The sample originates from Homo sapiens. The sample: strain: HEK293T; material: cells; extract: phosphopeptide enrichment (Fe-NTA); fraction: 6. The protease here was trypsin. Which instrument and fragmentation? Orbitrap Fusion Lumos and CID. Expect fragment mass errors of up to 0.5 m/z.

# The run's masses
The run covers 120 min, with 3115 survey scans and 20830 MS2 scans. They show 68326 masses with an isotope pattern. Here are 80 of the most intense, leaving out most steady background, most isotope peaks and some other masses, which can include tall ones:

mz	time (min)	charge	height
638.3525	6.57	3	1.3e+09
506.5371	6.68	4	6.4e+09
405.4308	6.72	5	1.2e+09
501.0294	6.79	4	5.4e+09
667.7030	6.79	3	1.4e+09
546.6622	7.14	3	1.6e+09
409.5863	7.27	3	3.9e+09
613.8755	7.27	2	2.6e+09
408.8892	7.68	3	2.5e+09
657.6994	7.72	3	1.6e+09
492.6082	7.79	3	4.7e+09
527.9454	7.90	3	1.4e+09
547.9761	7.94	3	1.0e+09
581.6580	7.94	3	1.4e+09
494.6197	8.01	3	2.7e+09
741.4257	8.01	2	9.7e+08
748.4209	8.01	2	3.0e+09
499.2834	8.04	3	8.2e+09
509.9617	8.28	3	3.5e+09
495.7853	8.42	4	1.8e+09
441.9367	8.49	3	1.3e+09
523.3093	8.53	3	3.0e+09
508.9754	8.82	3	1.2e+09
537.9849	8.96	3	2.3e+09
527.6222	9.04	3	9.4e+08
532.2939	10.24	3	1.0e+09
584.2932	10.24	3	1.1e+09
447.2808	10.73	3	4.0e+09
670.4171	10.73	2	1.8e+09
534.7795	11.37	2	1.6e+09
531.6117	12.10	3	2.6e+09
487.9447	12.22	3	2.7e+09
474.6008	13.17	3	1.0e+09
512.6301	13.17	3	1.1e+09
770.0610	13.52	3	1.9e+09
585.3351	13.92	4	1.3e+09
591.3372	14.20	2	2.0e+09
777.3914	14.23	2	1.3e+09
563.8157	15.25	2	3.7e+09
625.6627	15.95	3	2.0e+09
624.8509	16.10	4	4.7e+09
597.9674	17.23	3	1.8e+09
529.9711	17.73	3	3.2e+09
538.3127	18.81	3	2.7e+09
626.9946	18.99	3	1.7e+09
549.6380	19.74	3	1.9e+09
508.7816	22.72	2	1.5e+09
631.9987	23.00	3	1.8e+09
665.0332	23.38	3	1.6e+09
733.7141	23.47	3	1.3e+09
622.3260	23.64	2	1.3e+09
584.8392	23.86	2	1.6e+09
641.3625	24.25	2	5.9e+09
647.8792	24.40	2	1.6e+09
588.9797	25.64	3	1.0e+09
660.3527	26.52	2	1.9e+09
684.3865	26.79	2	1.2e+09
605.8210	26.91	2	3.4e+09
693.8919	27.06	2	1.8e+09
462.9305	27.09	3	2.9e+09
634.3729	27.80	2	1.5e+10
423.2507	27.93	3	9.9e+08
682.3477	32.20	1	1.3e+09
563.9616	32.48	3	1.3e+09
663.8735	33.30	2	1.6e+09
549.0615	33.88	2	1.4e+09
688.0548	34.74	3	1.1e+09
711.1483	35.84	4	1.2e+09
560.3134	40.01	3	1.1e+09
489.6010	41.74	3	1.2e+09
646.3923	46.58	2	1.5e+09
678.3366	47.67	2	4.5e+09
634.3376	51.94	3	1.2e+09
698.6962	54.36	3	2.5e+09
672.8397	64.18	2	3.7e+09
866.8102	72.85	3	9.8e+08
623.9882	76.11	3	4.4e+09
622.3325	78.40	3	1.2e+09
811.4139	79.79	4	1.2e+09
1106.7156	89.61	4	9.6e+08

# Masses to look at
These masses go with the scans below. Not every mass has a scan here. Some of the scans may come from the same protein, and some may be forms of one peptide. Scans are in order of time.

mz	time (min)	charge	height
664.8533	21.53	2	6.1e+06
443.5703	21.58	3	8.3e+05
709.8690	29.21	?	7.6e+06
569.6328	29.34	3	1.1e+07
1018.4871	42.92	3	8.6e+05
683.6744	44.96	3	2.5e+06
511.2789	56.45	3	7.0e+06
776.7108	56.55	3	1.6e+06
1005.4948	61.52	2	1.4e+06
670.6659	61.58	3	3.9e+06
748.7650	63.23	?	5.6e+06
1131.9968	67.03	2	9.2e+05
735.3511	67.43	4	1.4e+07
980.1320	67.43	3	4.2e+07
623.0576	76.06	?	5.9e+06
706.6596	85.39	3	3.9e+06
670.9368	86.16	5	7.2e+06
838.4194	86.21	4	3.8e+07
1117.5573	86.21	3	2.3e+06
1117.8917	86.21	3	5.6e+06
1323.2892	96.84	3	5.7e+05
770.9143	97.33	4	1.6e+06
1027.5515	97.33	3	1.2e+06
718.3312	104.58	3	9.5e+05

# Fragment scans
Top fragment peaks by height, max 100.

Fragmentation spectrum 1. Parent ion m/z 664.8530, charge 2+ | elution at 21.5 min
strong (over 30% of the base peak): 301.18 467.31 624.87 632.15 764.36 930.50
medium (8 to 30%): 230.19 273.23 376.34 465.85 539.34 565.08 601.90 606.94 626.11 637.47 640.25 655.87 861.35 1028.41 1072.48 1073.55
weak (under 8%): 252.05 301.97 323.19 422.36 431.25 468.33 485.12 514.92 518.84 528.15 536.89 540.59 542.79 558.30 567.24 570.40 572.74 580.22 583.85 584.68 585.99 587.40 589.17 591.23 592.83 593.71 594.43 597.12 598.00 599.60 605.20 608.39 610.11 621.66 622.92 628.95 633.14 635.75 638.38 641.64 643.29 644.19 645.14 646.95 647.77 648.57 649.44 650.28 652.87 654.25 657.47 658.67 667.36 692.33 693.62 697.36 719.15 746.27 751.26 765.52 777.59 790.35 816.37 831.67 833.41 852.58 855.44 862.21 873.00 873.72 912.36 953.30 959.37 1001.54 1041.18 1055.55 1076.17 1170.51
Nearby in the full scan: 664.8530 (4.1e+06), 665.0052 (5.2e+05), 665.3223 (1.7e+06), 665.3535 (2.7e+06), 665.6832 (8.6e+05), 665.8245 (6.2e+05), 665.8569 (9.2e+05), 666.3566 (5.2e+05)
Assigned peaks: 376.34 is y1 | 539.34 is y2 | 667.36 is y4 | 764.36 is y5 | 1028.41 is y7 | 301.18 is b1 | 565.08 is b3 | 790.35 is b6 | 953.30 is b7 | 650.28 is y4-NH3 | 833.41 is y6-H3PO4 | 930.50 is y7-H3PO4 | 465.85 is y7-H3PO4++ | 467.31 is b3-H3PO4 | 692.33 is b6-H3PO4 | 855.44 is b7-H3PO4 | 273.23 is a1 | 655.87 is parent-H2O++ | 468.33 is b3-H3PO4 isotope | 765.52 is y5 isotope
Interpretation: [+229.1629]-APS[+79.9663]PGAYK[+229.1629], probability 0.99
Protein: Atrophin-1 (ATN1, P54259)

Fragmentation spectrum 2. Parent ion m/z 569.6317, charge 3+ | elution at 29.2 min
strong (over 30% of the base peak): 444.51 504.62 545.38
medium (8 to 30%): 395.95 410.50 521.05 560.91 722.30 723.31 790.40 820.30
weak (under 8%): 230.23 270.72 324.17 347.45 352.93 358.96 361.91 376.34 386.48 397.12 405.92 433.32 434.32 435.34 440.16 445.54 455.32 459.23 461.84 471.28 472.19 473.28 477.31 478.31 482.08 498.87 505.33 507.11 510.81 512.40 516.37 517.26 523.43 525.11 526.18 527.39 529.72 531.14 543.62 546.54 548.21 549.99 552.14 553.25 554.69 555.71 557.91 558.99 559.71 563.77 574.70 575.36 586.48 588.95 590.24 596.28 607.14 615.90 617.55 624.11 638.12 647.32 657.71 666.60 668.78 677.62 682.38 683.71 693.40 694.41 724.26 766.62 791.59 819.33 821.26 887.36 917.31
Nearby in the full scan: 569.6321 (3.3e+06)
Assigned peaks: 376.34 is y1 | 433.32 is y2 | 693.40 is y4 | 790.40 is y5 | 395.95 is y5++ | 444.51 is y6++ | 521.05 is y8++ | 820.30 is b6 | 560.91 is y9-H2O++ | 471.28 is b3-H3PO4 | 722.30 is b6-H3PO4 | 361.91 is b6-H3PO4++ | 588.95 is b10-H3PO4++ | 617.55 is b11-H3PO4++ | 410.50 is b7-H3PO4++ or b6++ | 434.32 is y2 isotope | 694.41 is y4 isotope | 723.31 is b6-H3PO4 isotope | 821.26 is b6 isotope
Interpretation: [+229.1629]-TAS[+79.9663]PPGPPPYGK[+229.1629], probability 0.75; or [+229.1629]-T[+79.9663]ASPPGPPPYGK[+229.1629], probability 0.25
Positional isomers that this scan does not fully resolve.
Protein: Atrophin-1 (ATN1, P54259)

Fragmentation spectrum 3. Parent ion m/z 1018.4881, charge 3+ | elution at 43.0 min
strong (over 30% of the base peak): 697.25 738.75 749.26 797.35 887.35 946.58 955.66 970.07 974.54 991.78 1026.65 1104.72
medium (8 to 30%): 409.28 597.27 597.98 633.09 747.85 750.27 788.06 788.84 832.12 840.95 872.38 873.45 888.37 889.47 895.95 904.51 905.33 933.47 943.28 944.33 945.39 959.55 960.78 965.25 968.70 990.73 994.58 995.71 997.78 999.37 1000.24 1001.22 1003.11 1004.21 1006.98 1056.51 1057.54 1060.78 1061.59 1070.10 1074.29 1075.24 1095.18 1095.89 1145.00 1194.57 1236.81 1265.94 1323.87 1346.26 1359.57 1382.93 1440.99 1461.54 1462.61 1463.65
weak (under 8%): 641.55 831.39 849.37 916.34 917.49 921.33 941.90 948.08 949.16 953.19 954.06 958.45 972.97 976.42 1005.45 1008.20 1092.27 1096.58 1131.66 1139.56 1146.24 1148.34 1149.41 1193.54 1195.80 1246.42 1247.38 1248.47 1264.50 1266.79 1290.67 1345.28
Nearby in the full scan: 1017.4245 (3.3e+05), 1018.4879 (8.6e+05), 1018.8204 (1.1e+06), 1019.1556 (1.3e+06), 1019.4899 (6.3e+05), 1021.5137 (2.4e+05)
Assigned peaks: 409.28 is y3 | 749.26 is y6 | 916.34 is y7 | 1074.29 is y9 | 1246.42 is y11 | 1461.54 is y13 | 999.37 is y18++ | 872.38 is b6 | 1193.54 is b9 | 1264.50 is b10 | 633.09 is b10++ | 697.25 is b11++ | 797.35 is b13++ | 840.95 is b14++ | 1265.94 is b22++ | 905.33 is y8-H3PO4 | 976.42 is y9-H3PO4 | 1006.98 is y19-H3PO4++ | 788.06 is b13-H2O++ | 1060.78 is b19-H2O++ | 990.73 is b17++ or y18-H2O++ | 873.45 is b6 isotope | 1075.24 is y9 isotope
Interpretation: [+229.1629]-NQTALDALHAQTVSQTAASS[+79.9663]PQDAYR, probability 0.95
Protein: Histone-lysine N-methyltransferase, H3 lysine-79 specific (DOT1L, Q8TEK3)

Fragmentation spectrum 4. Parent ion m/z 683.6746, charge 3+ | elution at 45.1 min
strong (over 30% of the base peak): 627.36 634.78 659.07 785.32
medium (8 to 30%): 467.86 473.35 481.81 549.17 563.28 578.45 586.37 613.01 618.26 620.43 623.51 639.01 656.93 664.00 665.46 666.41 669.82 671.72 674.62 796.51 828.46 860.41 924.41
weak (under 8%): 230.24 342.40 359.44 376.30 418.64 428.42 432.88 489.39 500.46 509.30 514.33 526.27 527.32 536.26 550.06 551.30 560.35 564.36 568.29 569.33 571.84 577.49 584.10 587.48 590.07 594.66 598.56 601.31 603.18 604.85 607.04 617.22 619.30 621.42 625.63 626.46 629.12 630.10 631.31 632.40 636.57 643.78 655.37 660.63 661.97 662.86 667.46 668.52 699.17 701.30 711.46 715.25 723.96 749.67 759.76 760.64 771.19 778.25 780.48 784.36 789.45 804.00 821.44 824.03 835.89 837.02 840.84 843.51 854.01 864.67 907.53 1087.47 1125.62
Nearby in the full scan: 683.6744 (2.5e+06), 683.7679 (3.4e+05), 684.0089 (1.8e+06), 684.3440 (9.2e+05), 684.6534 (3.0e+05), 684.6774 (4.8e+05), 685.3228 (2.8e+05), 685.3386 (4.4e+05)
Assigned peaks: 489.39 is y4 | 586.37 is y5 | 796.51 is y7 | 924.41 is y8 | 551.30 is b3 | 481.81 is b6++ | 1125.62 is b7 | 563.28 is b7++ | 627.36 is b8++ | 665.46 is y6-H2O | 620.43 is b4-H3PO4 | 514.33 is b7-H3PO4++ | 634.78 is b9-H3PO4++ | 578.45 is b8-H3PO4++ or y14+++ | 618.26 is y10++ or b8-H2O++ | 666.41 is y11++ or y6-NH3 | 587.48 is y5 isotope | 621.42 is b4-H3PO4 isotope
Interpretation: [+229.1629]-SPHS[+79.9663]PFYQLPPSVQR, probability 0.70; or [+229.1629]-S[+79.9663]PHSPFYQLPPSVQR, probability 0.30
Positional isomers that this scan does not fully resolve.
Protein: Histone-lysine N-methyltransferase, H3 lysine-79 specific (DOT1L, Q8TEK3)

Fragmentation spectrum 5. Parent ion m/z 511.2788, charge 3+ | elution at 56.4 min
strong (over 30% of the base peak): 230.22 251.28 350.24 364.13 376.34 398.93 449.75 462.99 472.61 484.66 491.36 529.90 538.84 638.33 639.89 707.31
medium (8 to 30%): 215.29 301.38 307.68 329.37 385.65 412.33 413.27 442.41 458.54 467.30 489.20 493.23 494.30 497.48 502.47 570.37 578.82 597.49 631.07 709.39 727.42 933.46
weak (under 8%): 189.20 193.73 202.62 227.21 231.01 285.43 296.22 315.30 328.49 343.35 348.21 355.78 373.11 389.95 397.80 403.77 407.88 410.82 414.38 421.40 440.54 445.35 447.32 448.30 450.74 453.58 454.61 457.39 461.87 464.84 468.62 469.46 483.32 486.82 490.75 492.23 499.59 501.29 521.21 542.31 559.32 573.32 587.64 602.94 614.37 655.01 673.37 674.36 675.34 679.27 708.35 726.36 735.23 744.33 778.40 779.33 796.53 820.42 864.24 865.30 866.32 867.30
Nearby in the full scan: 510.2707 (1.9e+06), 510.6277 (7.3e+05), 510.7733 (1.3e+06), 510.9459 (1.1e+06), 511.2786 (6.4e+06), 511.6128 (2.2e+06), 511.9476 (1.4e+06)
Assigned peaks: 376.34 is y1 | 491.36 is y2 | 638.33 is y3 | 501.29 is b2 | 251.28 is b2++ | 614.37 is b3 | 307.68 is b3++ | 727.42 is b4 | 364.13 is b4++ | 578.82 is b7++ | 467.30 is y6-H3PO4++ | 597.49 is b3-NH3 | 796.53 is b5-H3PO4 | 398.93 is b5-H3PO4++ | 472.61 is b6-H3PO4++ | 529.90 is b7-H3PO4++ | 492.23 is y2 isotope
Interpretation: [+229.1629]-RDILS[+79.9663]FDK[+229.1629], probability 0.99
Protein: Scaffold attachment factor B2 (SAFB2, Q14151)

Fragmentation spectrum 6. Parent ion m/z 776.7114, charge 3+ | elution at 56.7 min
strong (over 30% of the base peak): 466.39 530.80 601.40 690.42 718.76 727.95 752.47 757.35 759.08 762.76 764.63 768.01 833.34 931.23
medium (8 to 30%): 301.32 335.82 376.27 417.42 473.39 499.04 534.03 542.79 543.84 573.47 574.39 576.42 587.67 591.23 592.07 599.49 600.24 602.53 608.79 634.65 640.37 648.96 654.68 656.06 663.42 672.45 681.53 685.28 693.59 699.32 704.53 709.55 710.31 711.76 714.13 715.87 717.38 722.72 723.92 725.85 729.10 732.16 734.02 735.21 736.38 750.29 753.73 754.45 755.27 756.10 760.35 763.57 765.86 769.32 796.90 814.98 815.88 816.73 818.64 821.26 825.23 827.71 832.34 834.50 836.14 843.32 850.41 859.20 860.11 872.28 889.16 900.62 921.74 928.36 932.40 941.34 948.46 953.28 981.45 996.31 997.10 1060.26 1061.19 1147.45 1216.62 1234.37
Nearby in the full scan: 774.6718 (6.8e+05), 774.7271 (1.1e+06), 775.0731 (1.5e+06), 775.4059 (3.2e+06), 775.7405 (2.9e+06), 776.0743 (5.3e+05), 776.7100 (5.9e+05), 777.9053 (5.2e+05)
Assigned peaks: 376.27 is y1 | 601.40 is y3 | 768.01 is y4 | 931.23 is y5 | 591.23 is y7++ | 634.65 is y8++ | 832.34 is b5 | 1060.26 is b7 | 530.80 is b7++ | 1147.45 is b8 | 574.39 is b8++ | 1234.37 is b9 | 833.34 is y5-H3PO4 | 996.31 is y6-H3PO4 | 466.39 is y5++ or b6++ | 690.42 is b10-H2O++ or y9-H2O++ | 699.32 is y9++ or b10++ | 602.53 is y3 isotope | 834.50 is y5-H3PO4 isotope | 932.40 is y5 isotope | 1061.19 is b7 isotope
Interpretation: [+229.1629]-LTEMQVESSYYS[+79.9663]PQK[+229.1629], probability 0.80; or [+229.1629]-LTEMQVESS[+79.9663]YYSPQK[+229.1629], probability 0.20
Positional isomers that this scan does not fully resolve.
Protein: Intermembrane lipid transfer protein VPS13B (VPS13B, Q7Z7G8)

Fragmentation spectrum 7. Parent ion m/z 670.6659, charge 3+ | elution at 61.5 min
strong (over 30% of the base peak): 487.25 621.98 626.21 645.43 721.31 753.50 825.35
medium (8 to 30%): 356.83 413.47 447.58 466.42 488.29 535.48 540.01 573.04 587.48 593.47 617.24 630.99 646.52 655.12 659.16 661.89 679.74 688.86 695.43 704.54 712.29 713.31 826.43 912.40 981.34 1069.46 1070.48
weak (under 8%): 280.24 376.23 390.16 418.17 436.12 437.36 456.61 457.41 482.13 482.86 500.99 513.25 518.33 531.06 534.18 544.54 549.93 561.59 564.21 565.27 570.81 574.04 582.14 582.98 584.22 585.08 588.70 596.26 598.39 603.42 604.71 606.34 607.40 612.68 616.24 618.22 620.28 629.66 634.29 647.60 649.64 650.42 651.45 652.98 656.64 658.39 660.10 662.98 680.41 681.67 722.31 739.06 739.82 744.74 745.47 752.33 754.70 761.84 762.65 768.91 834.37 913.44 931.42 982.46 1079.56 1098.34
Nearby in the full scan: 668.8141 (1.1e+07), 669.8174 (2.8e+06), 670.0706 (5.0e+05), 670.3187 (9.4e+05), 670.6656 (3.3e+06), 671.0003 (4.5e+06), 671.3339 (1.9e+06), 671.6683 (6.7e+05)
Assigned peaks: 390.16 is y3 | 487.25 is y4 | 634.29 is y5 | 721.31 is y6 | 834.37 is y7 | 931.42 is y8 | 466.42 is y8++ | 1098.34 is y9 | 593.47 is y10++ | 513.25 is b3 | 584.22 is b4 | 712.29 is b6 | 356.83 is b6++ | 825.35 is b7 | 912.40 is b8 | 645.43 is b11++ | 688.86 is b12++ | 616.24 is y5-H2O | 617.24 is y5-NH3 | 679.74 is b12-H2O++ | 753.50 is b13-H2O++ | 540.01 is b10-H3PO4++ or b9++ | 488.29 is y4 isotope | 618.22 is y5-NH3 isotope | 722.31 is y6 isotope | 826.43 is b7 isotope
Interpretation: [+229.1629]-GPEAAGLSS[+79.9663]PLSFPSQR, probability 0.98
Protein: Histone-lysine N-methyltransferase, H3 lysine-79 specific (DOT1L, Q8TEK3)

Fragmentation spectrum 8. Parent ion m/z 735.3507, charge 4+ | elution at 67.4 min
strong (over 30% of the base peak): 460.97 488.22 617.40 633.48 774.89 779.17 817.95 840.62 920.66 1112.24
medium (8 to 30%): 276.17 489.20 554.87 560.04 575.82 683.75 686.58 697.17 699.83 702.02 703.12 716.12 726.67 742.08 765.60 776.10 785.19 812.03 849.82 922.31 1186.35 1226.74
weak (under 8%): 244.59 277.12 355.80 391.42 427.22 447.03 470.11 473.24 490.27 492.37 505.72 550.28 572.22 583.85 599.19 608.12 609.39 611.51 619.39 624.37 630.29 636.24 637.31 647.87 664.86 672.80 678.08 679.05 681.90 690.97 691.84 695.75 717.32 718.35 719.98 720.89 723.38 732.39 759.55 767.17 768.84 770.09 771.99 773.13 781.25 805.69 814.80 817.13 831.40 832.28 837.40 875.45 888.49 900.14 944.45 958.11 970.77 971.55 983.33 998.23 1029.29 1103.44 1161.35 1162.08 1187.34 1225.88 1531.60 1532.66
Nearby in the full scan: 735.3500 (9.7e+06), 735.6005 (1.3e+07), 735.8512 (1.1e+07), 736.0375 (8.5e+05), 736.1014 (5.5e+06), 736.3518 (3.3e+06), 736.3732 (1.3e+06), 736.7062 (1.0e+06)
Assigned peaks: 276.17 is y2 | 488.22 is y4 | 617.40 is y5 | 716.12 is y6 | 831.40 is y7 | 837.40 is y14++ | 460.97 is b7++ | 560.04 is b9++ | 633.48 is b10++ | 840.62 is b14++ | 1112.24 is b18++ | 1225.88 is b21-H3PO4++ | 920.66 is b7 or b15++ | 489.20 is y4 isotope | 832.28 is y7 isotope
Interpretation: [+229.1629]-LGPGRPLPTFPTSEC[+57.0215]TS[+79.9663]DVEPDTR, probability 0.90; or [+229.1629]-LGPGRPLPTFPTSEC[+57.0215]T[+79.9663]SDVEPDTR, probability 0.10
Positional isomers that this scan does not fully resolve.
Protein: ATP-dependent RNA helicase DDX54 (DDX54, Q8TDD1)

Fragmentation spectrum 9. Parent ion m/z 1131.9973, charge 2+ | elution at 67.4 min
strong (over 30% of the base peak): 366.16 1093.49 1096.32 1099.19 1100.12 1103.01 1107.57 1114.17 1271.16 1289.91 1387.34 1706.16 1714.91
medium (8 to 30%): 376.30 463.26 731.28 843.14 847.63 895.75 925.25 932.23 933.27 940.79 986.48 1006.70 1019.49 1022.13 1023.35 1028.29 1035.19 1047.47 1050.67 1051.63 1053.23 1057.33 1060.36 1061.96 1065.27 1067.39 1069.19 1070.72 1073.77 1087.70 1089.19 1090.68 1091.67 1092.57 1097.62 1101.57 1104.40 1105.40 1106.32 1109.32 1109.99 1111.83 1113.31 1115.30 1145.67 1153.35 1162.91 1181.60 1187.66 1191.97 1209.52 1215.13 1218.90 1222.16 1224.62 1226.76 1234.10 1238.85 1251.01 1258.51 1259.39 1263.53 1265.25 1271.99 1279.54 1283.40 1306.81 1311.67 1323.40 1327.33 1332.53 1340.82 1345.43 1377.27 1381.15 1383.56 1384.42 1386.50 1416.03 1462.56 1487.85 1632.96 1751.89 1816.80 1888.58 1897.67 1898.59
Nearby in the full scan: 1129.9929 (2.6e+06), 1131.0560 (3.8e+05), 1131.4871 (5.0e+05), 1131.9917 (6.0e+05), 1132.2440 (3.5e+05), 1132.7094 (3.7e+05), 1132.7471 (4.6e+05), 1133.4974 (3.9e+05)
Assigned peaks: nothing assigned
Interpretation: no confident match

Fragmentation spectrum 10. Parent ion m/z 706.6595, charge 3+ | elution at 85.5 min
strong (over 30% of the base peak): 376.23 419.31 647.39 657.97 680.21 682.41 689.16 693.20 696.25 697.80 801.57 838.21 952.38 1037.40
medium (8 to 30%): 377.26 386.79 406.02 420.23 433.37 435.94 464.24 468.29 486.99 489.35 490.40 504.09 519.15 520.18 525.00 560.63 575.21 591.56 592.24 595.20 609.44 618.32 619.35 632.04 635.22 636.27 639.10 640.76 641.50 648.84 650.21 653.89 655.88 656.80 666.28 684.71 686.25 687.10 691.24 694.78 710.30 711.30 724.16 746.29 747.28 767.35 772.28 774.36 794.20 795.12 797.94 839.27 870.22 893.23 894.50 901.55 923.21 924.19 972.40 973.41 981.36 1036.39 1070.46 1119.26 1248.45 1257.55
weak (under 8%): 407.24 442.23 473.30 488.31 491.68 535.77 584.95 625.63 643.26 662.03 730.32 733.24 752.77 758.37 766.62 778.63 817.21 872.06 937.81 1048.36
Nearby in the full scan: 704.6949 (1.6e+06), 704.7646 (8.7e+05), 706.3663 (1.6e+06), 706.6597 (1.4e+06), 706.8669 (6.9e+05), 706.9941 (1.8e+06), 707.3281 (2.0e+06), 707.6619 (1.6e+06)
Assigned peaks: 419.31 is y3 | 733.24 is y5 | 870.22 is y6 | 1070.46 is y8 | 535.77 is y8++ | 592.24 is y9++ | 640.76 is y10++ | 901.55 is y14++ | 464.24 is b2 | 595.20 is b3 | 710.30 is b4 | 838.21 is b5 | 1048.36 is b7 | 525.00 is b7++ | 1248.45 is b9 | 693.20 is b10++ | 488.31 is y4-H3PO4 | 635.22 is y5-H3PO4 | 772.28 is y6-H3PO4 | 801.57 is b12-H3PO4++ | 972.40 is b14++ or y8-H3PO4 | 420.23 is y3 isotope | 711.30 is b4 isotope | 839.27 is b5 isotope
Interpretation: [+229.1629]-SFMDQPLAEHFS[+79.9663]PFR, probability 0.99
Protein: S-phase kinase-associated protein 2 (SKP2, Q13309)

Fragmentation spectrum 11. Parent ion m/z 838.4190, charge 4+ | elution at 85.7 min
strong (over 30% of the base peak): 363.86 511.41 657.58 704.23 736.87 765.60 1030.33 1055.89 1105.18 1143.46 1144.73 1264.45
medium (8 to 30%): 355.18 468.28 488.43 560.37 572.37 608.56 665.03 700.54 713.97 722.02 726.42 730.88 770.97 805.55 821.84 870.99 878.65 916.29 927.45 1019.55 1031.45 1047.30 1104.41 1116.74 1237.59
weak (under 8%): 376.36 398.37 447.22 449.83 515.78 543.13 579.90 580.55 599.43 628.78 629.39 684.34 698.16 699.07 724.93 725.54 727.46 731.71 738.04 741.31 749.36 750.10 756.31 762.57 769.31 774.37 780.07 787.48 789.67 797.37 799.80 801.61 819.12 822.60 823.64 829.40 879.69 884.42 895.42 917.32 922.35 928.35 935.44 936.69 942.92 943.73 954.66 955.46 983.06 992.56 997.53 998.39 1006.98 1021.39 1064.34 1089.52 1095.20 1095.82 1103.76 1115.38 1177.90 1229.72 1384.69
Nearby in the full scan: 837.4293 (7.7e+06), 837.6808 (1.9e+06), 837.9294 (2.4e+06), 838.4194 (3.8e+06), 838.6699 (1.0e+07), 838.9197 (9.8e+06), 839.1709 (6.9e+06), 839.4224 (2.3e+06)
Assigned peaks: 376.36 is y1 | 629.39 is y3 | 726.42 is y4 | 363.86 is y4++ | 560.37 is y7++ | 657.58 is y9++ | 713.97 is y10++ | 770.97 is y11++ | 870.99 is y13++ | 927.45 is y14++ | 1055.89 is y16++ | 1104.41 is y17++ | 736.87 is y17+++ | 488.43 is b2 | 916.29 is b6 | 1030.33 is b7 | 1143.46 is b8 | 572.37 is b8++ | 1019.55 is b16++ | 1116.74 is b18++ | 1229.72 is b20++ | 511.41 is y7-H3PO4++ | 608.56 is y9-H3PO4++ | 665.03 is y10-H3PO4++ | 722.02 is y11-H3PO4++ | 765.60 is y12-H3PO4++ | 821.84 is y13-H3PO4++ | 769.31 is b5-H2O | 1264.45 is b21-H3PO4++ | 704.23 is y17-H3PO4+++ or y16+++ | 805.55 is y12-H2O++ or b12++ | 878.65 is y14-H3PO4++ or y21-H2O+++ | 727.46 is y4 isotope | 917.32 is b6 isotope | 1031.45 is b7 isotope
Interpretation: [+229.1629]-EEPDSENIPQELLSNLGHPES[+79.9663]PPRK[+229.1629], probability 0.99
Protein: S-phase kinase-associated protein 2 (SKP2, Q13309)

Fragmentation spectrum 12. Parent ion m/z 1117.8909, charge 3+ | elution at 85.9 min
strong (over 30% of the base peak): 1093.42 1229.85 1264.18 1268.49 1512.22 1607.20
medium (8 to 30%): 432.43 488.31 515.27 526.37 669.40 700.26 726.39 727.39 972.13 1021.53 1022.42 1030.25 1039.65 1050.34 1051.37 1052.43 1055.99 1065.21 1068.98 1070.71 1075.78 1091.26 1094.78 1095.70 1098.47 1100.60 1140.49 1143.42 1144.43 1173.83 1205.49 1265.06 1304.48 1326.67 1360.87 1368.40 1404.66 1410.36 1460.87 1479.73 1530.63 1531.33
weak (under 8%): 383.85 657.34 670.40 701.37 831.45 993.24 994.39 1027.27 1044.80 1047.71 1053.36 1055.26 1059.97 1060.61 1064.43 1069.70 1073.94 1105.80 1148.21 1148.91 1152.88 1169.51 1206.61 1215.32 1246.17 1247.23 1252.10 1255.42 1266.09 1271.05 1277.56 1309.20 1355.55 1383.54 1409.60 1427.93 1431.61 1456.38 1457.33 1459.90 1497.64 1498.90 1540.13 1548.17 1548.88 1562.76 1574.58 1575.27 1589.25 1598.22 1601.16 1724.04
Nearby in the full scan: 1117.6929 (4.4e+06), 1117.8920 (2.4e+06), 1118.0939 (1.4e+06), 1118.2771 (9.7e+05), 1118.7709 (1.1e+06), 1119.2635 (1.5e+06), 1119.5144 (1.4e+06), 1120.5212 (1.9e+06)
Assigned peaks: 726.39 is y4 | 657.34 is y9++ | 1055.99 is y16++ | 1326.67 is y21++ | 488.31 is b2 | 700.26 is b4 | 1030.25 is b7 | 1143.42 is b8 | 1368.40 is b10 | 1497.64 is b11 | 1229.85 is b20++ | 1410.36 is b23++ | 515.27 is y2-NH3 | 1021.53 is y7-H3PO4 | 1409.60 is y10-NH3 | 1264.18 is b21-H3PO4++ | 1304.48 is b21-NH3++ or b21-H2O++ | 701.37 is b4 isotope | 727.39 is y4 isotope | 1144.43 is b8 isotope
Interpretation: [+229.1629]-EEPDSENIPQELLSNLGHPES[+79.9663]PPRK[+229.1629] with an M+1 precursor, probability 0.85; or [+229.1629]-EEPDSENIPQELLS[+79.9663]NLGHPESPPRK[+229.1629] with an M+1 precursor, probability 0.05; or [+229.1629]-EEPDSENIPQELLSN[+0.9840]LGHPES[+79.9663]PPRK[+229.1629], probability 0.05
Protein: S-phase kinase-associated protein 2 (SKP2, Q13309)

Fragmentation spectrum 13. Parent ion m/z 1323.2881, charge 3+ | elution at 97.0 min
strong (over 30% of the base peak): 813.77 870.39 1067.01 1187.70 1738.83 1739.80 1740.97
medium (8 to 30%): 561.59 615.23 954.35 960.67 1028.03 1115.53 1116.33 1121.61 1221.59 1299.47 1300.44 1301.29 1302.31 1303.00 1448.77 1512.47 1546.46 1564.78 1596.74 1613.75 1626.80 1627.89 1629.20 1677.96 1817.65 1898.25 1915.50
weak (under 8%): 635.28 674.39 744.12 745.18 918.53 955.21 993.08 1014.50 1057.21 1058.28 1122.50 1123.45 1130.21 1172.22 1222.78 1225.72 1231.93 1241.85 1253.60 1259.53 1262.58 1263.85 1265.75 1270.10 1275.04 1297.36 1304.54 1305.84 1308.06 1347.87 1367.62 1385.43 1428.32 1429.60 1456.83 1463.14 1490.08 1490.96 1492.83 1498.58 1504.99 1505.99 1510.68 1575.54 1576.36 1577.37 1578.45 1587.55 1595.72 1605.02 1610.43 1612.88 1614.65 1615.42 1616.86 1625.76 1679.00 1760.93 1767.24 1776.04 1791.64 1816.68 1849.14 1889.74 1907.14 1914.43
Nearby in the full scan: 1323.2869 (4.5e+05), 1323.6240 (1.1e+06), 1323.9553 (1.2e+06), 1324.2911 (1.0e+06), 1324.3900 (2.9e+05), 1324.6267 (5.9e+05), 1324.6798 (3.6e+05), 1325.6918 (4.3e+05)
Assigned peaks: 615.23 is y5 | 1299.47 is y11 | 1595.72 is y13 | 1067.01 is y18++ | 1115.53 is y19++ | 1121.61 is b5 | 561.59 is b5++ | 674.39 is b7++ | 1510.68 is b8 | 1625.76 is b9 | 813.77 is b9++ | 1738.83 is b10 | 870.39 is b10++ | 918.53 is b11++ | 954.35 is b12++ | 1028.03 is b13++ | 1612.88 is b23++ | 1816.68 is y16-H3PO4 | 1492.83 is b8-H2O | 1221.59 is b17-H3PO4++ | 1122.50 is b5 isotope | 1300.44 is y11 isotope | 1817.65 is y16-H3PO4 isotope
Interpretation: [+229.1629]-LK[+229.1629]YEEPEYDIPAFGFDS[+79.9663]EPELSEEPVEDR, probability 0.98
Protein: SH3 and PX domain-containing protein 2A (SH3PXD2A, Q5TCZ1)

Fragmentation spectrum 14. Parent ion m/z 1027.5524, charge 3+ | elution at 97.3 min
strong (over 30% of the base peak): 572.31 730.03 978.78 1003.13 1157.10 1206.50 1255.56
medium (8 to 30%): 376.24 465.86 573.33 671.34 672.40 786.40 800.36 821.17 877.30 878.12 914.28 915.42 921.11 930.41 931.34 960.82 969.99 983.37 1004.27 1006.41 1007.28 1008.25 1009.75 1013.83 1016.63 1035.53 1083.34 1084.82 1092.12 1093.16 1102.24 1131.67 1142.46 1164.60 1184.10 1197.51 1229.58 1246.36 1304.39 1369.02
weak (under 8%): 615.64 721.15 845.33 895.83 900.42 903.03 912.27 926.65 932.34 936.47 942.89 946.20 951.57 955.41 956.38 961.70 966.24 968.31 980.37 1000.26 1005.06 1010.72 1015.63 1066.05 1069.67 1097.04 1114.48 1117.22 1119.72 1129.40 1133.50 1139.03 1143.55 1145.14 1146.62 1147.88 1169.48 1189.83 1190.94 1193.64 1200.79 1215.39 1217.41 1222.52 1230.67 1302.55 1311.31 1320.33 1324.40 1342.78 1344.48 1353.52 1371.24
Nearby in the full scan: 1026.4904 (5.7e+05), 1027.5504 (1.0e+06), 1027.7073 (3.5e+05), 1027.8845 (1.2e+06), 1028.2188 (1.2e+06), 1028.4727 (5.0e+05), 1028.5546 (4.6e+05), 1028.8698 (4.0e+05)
Assigned peaks: 376.24 is y1 | 572.31 is y3 | 671.34 is y4 | 800.36 is y5 | 914.28 is y6 | 1142.46 is y8 | 1229.58 is y9 | 1342.78 is y10 | 1133.50 is y18++ | 1369.02 is y20++ | 930.41 is b4 | 465.86 is b4++ | 730.03 is b9++ | 786.40 is b10++ | 969.99 is b13++ | 1255.56 is b18++ | 821.17 is b11-H3PO4++ | 921.11 is b13-H3PO4++ | 978.78 is b14-H3PO4++ | 1092.12 is b16-H3PO4++ | 1157.10 is b17-H3PO4++ | 1206.50 is b18-H3PO4++ | 1304.39 is b20-H3PO4++ | 877.30 is b12-H3PO4++ or y14-H3PO4++ | 573.33 is y3 isotope | 931.34 is b4 isotope | 1143.55 is y8 isotope
Interpretation: [+229.1629]-DK[+229.1629]LDGNELDLS[+79.9663]LSDLNEVPVK[+229.1629], probability 0.85; or [+229.1629]-DK[+229.1629]LDGNELDLSLS[+79.9663]DLNEVPVK[+229.1629], probability 0.15
Positional isomers that this scan does not fully resolve.
Protein: Leucine-rich repeat-containing protein 59 (LRRC59, Q96AG4)

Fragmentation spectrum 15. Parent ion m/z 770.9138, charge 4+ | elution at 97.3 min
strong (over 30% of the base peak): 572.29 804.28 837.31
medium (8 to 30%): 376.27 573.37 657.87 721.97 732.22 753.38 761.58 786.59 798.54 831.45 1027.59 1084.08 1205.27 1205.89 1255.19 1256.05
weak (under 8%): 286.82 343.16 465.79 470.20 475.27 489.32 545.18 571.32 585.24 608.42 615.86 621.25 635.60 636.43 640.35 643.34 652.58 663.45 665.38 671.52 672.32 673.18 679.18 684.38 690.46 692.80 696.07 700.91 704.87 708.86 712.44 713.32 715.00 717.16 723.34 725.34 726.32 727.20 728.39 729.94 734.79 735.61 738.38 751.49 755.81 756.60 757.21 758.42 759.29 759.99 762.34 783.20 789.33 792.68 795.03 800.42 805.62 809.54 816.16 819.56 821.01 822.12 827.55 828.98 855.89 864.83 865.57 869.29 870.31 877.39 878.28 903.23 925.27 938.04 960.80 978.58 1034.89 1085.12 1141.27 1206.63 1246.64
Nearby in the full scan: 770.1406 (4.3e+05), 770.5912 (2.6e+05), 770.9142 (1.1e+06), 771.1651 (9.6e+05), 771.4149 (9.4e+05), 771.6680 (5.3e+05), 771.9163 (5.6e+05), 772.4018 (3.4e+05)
Same neutral mass as scan 14, in a different charge state and at about the same time. Shared peaks include scan 14's b10++, b18++, y1, y3, y4 and y5.
Assigned peaks: 376.27 is y1 | 475.27 is y2 | 572.29 is y3 | 671.52 is y4 | 800.42 is y5 | 786.59 is b10++ | 1084.08 is b15++ | 1205.89 is b17++ | 1255.19 is b18++ | 798.54 is b3-NH3 | 1027.59 is y7 or b14++ | 573.37 is y3 isotope
Interpretation: [+229.1629]-DK[+229.1629]LDGNELDLS[+79.9663]LSDLNEVPVK[+229.1629], probability 0.70; or [+229.1629]-DK[+229.1629]LDGNELDLSLS[+79.9663]DLNEVPVK[+229.1629], probability 0.30
Positional isomers that this scan does not fully resolve.
Protein: Leucine-rich repeat-containing protein 59 (LRRC59, Q96AG4)

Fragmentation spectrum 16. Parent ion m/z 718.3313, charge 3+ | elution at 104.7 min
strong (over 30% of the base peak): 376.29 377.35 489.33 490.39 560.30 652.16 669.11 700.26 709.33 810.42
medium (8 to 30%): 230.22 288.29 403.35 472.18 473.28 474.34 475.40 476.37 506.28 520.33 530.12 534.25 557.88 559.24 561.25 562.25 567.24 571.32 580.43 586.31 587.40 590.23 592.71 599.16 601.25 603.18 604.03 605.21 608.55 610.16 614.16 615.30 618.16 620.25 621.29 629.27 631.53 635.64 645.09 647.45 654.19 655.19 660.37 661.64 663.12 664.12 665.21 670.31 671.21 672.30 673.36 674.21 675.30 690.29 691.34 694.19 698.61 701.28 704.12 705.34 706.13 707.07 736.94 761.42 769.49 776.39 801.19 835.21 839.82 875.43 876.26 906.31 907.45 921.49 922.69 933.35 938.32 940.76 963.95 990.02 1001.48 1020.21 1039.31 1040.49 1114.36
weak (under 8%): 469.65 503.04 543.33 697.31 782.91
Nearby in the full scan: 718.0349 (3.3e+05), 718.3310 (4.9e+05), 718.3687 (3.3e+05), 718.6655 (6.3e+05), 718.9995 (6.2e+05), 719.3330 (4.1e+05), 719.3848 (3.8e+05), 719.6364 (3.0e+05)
Assigned peaks: 288.29 is y2 | 403.35 is y3 | 534.25 is y4 | 938.32 is y7 | 469.65 is y7++ | 1039.31 is y8 | 520.33 is y8++ | 1001.48 is b7 | 1114.36 is b8 | 557.88 is b8++ | 672.30 is b10++ | 736.94 is b11++ | 933.35 is b14++ | 990.02 is b15++ | 543.33 is b3-H2O | 559.24 is b9-H3PO4++ | 761.42 is b12-H3PO4++ | 810.42 is y6 or b12++ | 1040.49 is y8 isotope
Interpretation: [+229.1629]-MLSSS[+79.9663]DAITQEFMDLR, probability 0.45; or [+229.1629]-MLSS[+79.9663]SDAITQEFMDLR, probability 0.30; or [+229.1629]-MLS[+79.9663]SSDAITQEFMDLR, probability 0.10
Positional isomers that this scan does not fully resolve.
Protein: Microtubule-actin cross-linking factor 1, isoforms 1/2/3/4/5 (MACF1, Q9UPN3)

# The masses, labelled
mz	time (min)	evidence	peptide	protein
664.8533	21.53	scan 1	[+229.1629]-APS[+79.9663]PGAYK[+229.1629]	ATN1
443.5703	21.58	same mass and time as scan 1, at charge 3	[+229.1629]-APS[+79.9663]PGAYK[+229.1629]	ATN1
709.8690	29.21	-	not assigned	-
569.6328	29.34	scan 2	[+229.1629]-TAS[+79.9663]PPGPPPYGK[+229.1629] (site uncertain)	ATN1
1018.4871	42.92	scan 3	[+229.1629]-NQTALDALHAQTVSQTAASS[+79.9663]PQDAYR	DOT1L
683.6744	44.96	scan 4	[+229.1629]-SPHS[+79.9663]PFYQLPPSVQR (site uncertain)	DOT1L
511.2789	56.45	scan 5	[+229.1629]-RDILS[+79.9663]FDK[+229.1629]	SAFB2
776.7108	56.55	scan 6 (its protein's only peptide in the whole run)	[+229.1629]-LTEMQVESSYYS[+79.9663]PQK[+229.1629] (site uncertain)	VPS13B (rests on one peptide)
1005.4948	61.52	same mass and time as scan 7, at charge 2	[+229.1629]-GPEAAGLSS[+79.9663]PLSFPSQR	DOT1L
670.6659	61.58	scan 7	[+229.1629]-GPEAAGLSS[+79.9663]PLSFPSQR	DOT1L
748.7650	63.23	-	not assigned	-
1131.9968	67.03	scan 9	not assigned	-
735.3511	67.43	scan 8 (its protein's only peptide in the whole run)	[+229.1629]-LGPGRPLPTFPTSEC[+57.0215]TS[+79.9663]DVEPDTR (site uncertain)	DDX54 (rests on one peptide)
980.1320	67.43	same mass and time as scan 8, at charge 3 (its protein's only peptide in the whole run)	[+229.1629]-LGPGRPLPTFPTSEC[+57.0215]TS[+79.9663]DVEPDTR (site uncertain)	DDX54 (rests on one peptide)
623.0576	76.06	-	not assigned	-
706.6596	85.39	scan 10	[+229.1629]-SFMDQPLAEHFS[+79.9663]PFR	SKP2
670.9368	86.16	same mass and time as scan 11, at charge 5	[+229.1629]-EEPDSENIPQELLSNLGHPES[+79.9663]PPRK[+229.1629]	SKP2
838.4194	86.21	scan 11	[+229.1629]-EEPDSENIPQELLSNLGHPES[+79.9663]PPRK[+229.1629]	SKP2
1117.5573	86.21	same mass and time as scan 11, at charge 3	[+229.1629]-EEPDSENIPQELLSNLGHPES[+79.9663]PPRK[+229.1629]	SKP2
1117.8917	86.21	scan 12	[+229.1629]-EEPDSENIPQELLSNLGHPES[+79.9663]PPRK[+229.1629] with an M+1 precursor (modification uncertain)	SKP2
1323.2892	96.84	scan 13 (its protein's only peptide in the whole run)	[+229.1629]-LK[+229.1629]YEEPEYDIPAFGFDS[+79.9663]EPELSEEPVEDR	SH3PXD2A (rests on one peptide)
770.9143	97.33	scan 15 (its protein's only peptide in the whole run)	[+229.1629]-DK[+229.1629]LDGNELDLS[+79.9663]LSDLNEVPVK[+229.1629] (site uncertain)	LRRC59 (rests on one peptide)
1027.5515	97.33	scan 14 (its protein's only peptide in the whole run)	[+229.1629]-DK[+229.1629]LDGNELDLS[+79.9663]LSDLNEVPVK[+229.1629] (site uncertain)	LRRC59 (rests on one peptide)
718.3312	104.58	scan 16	[+229.1629]-MLSSS[+79.9663]DAITQEFMDLR (site uncertain)	MACF1

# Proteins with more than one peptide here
- Scans 1 and 2: 2 peptides of Atrophin-1 (ATN1, P54259). These scans cover residues 630-641 and 643-650 of its 1190 residues.
- Scans 3, 4 and 7: 3 peptides of Histone-lysine N-methyltransferase, H3 lysine-79 specific (DOT1L, Q8TEK3). These scans cover residues 429-469 and 1341-1357 of its 1537 residues.
- Scans 10, 11 and 12: 2 peptides of S-phase kinase-associated protein 2 (SKP2, Q13309). These scans cover residues 44-68 and 168-182 of its 424 residues.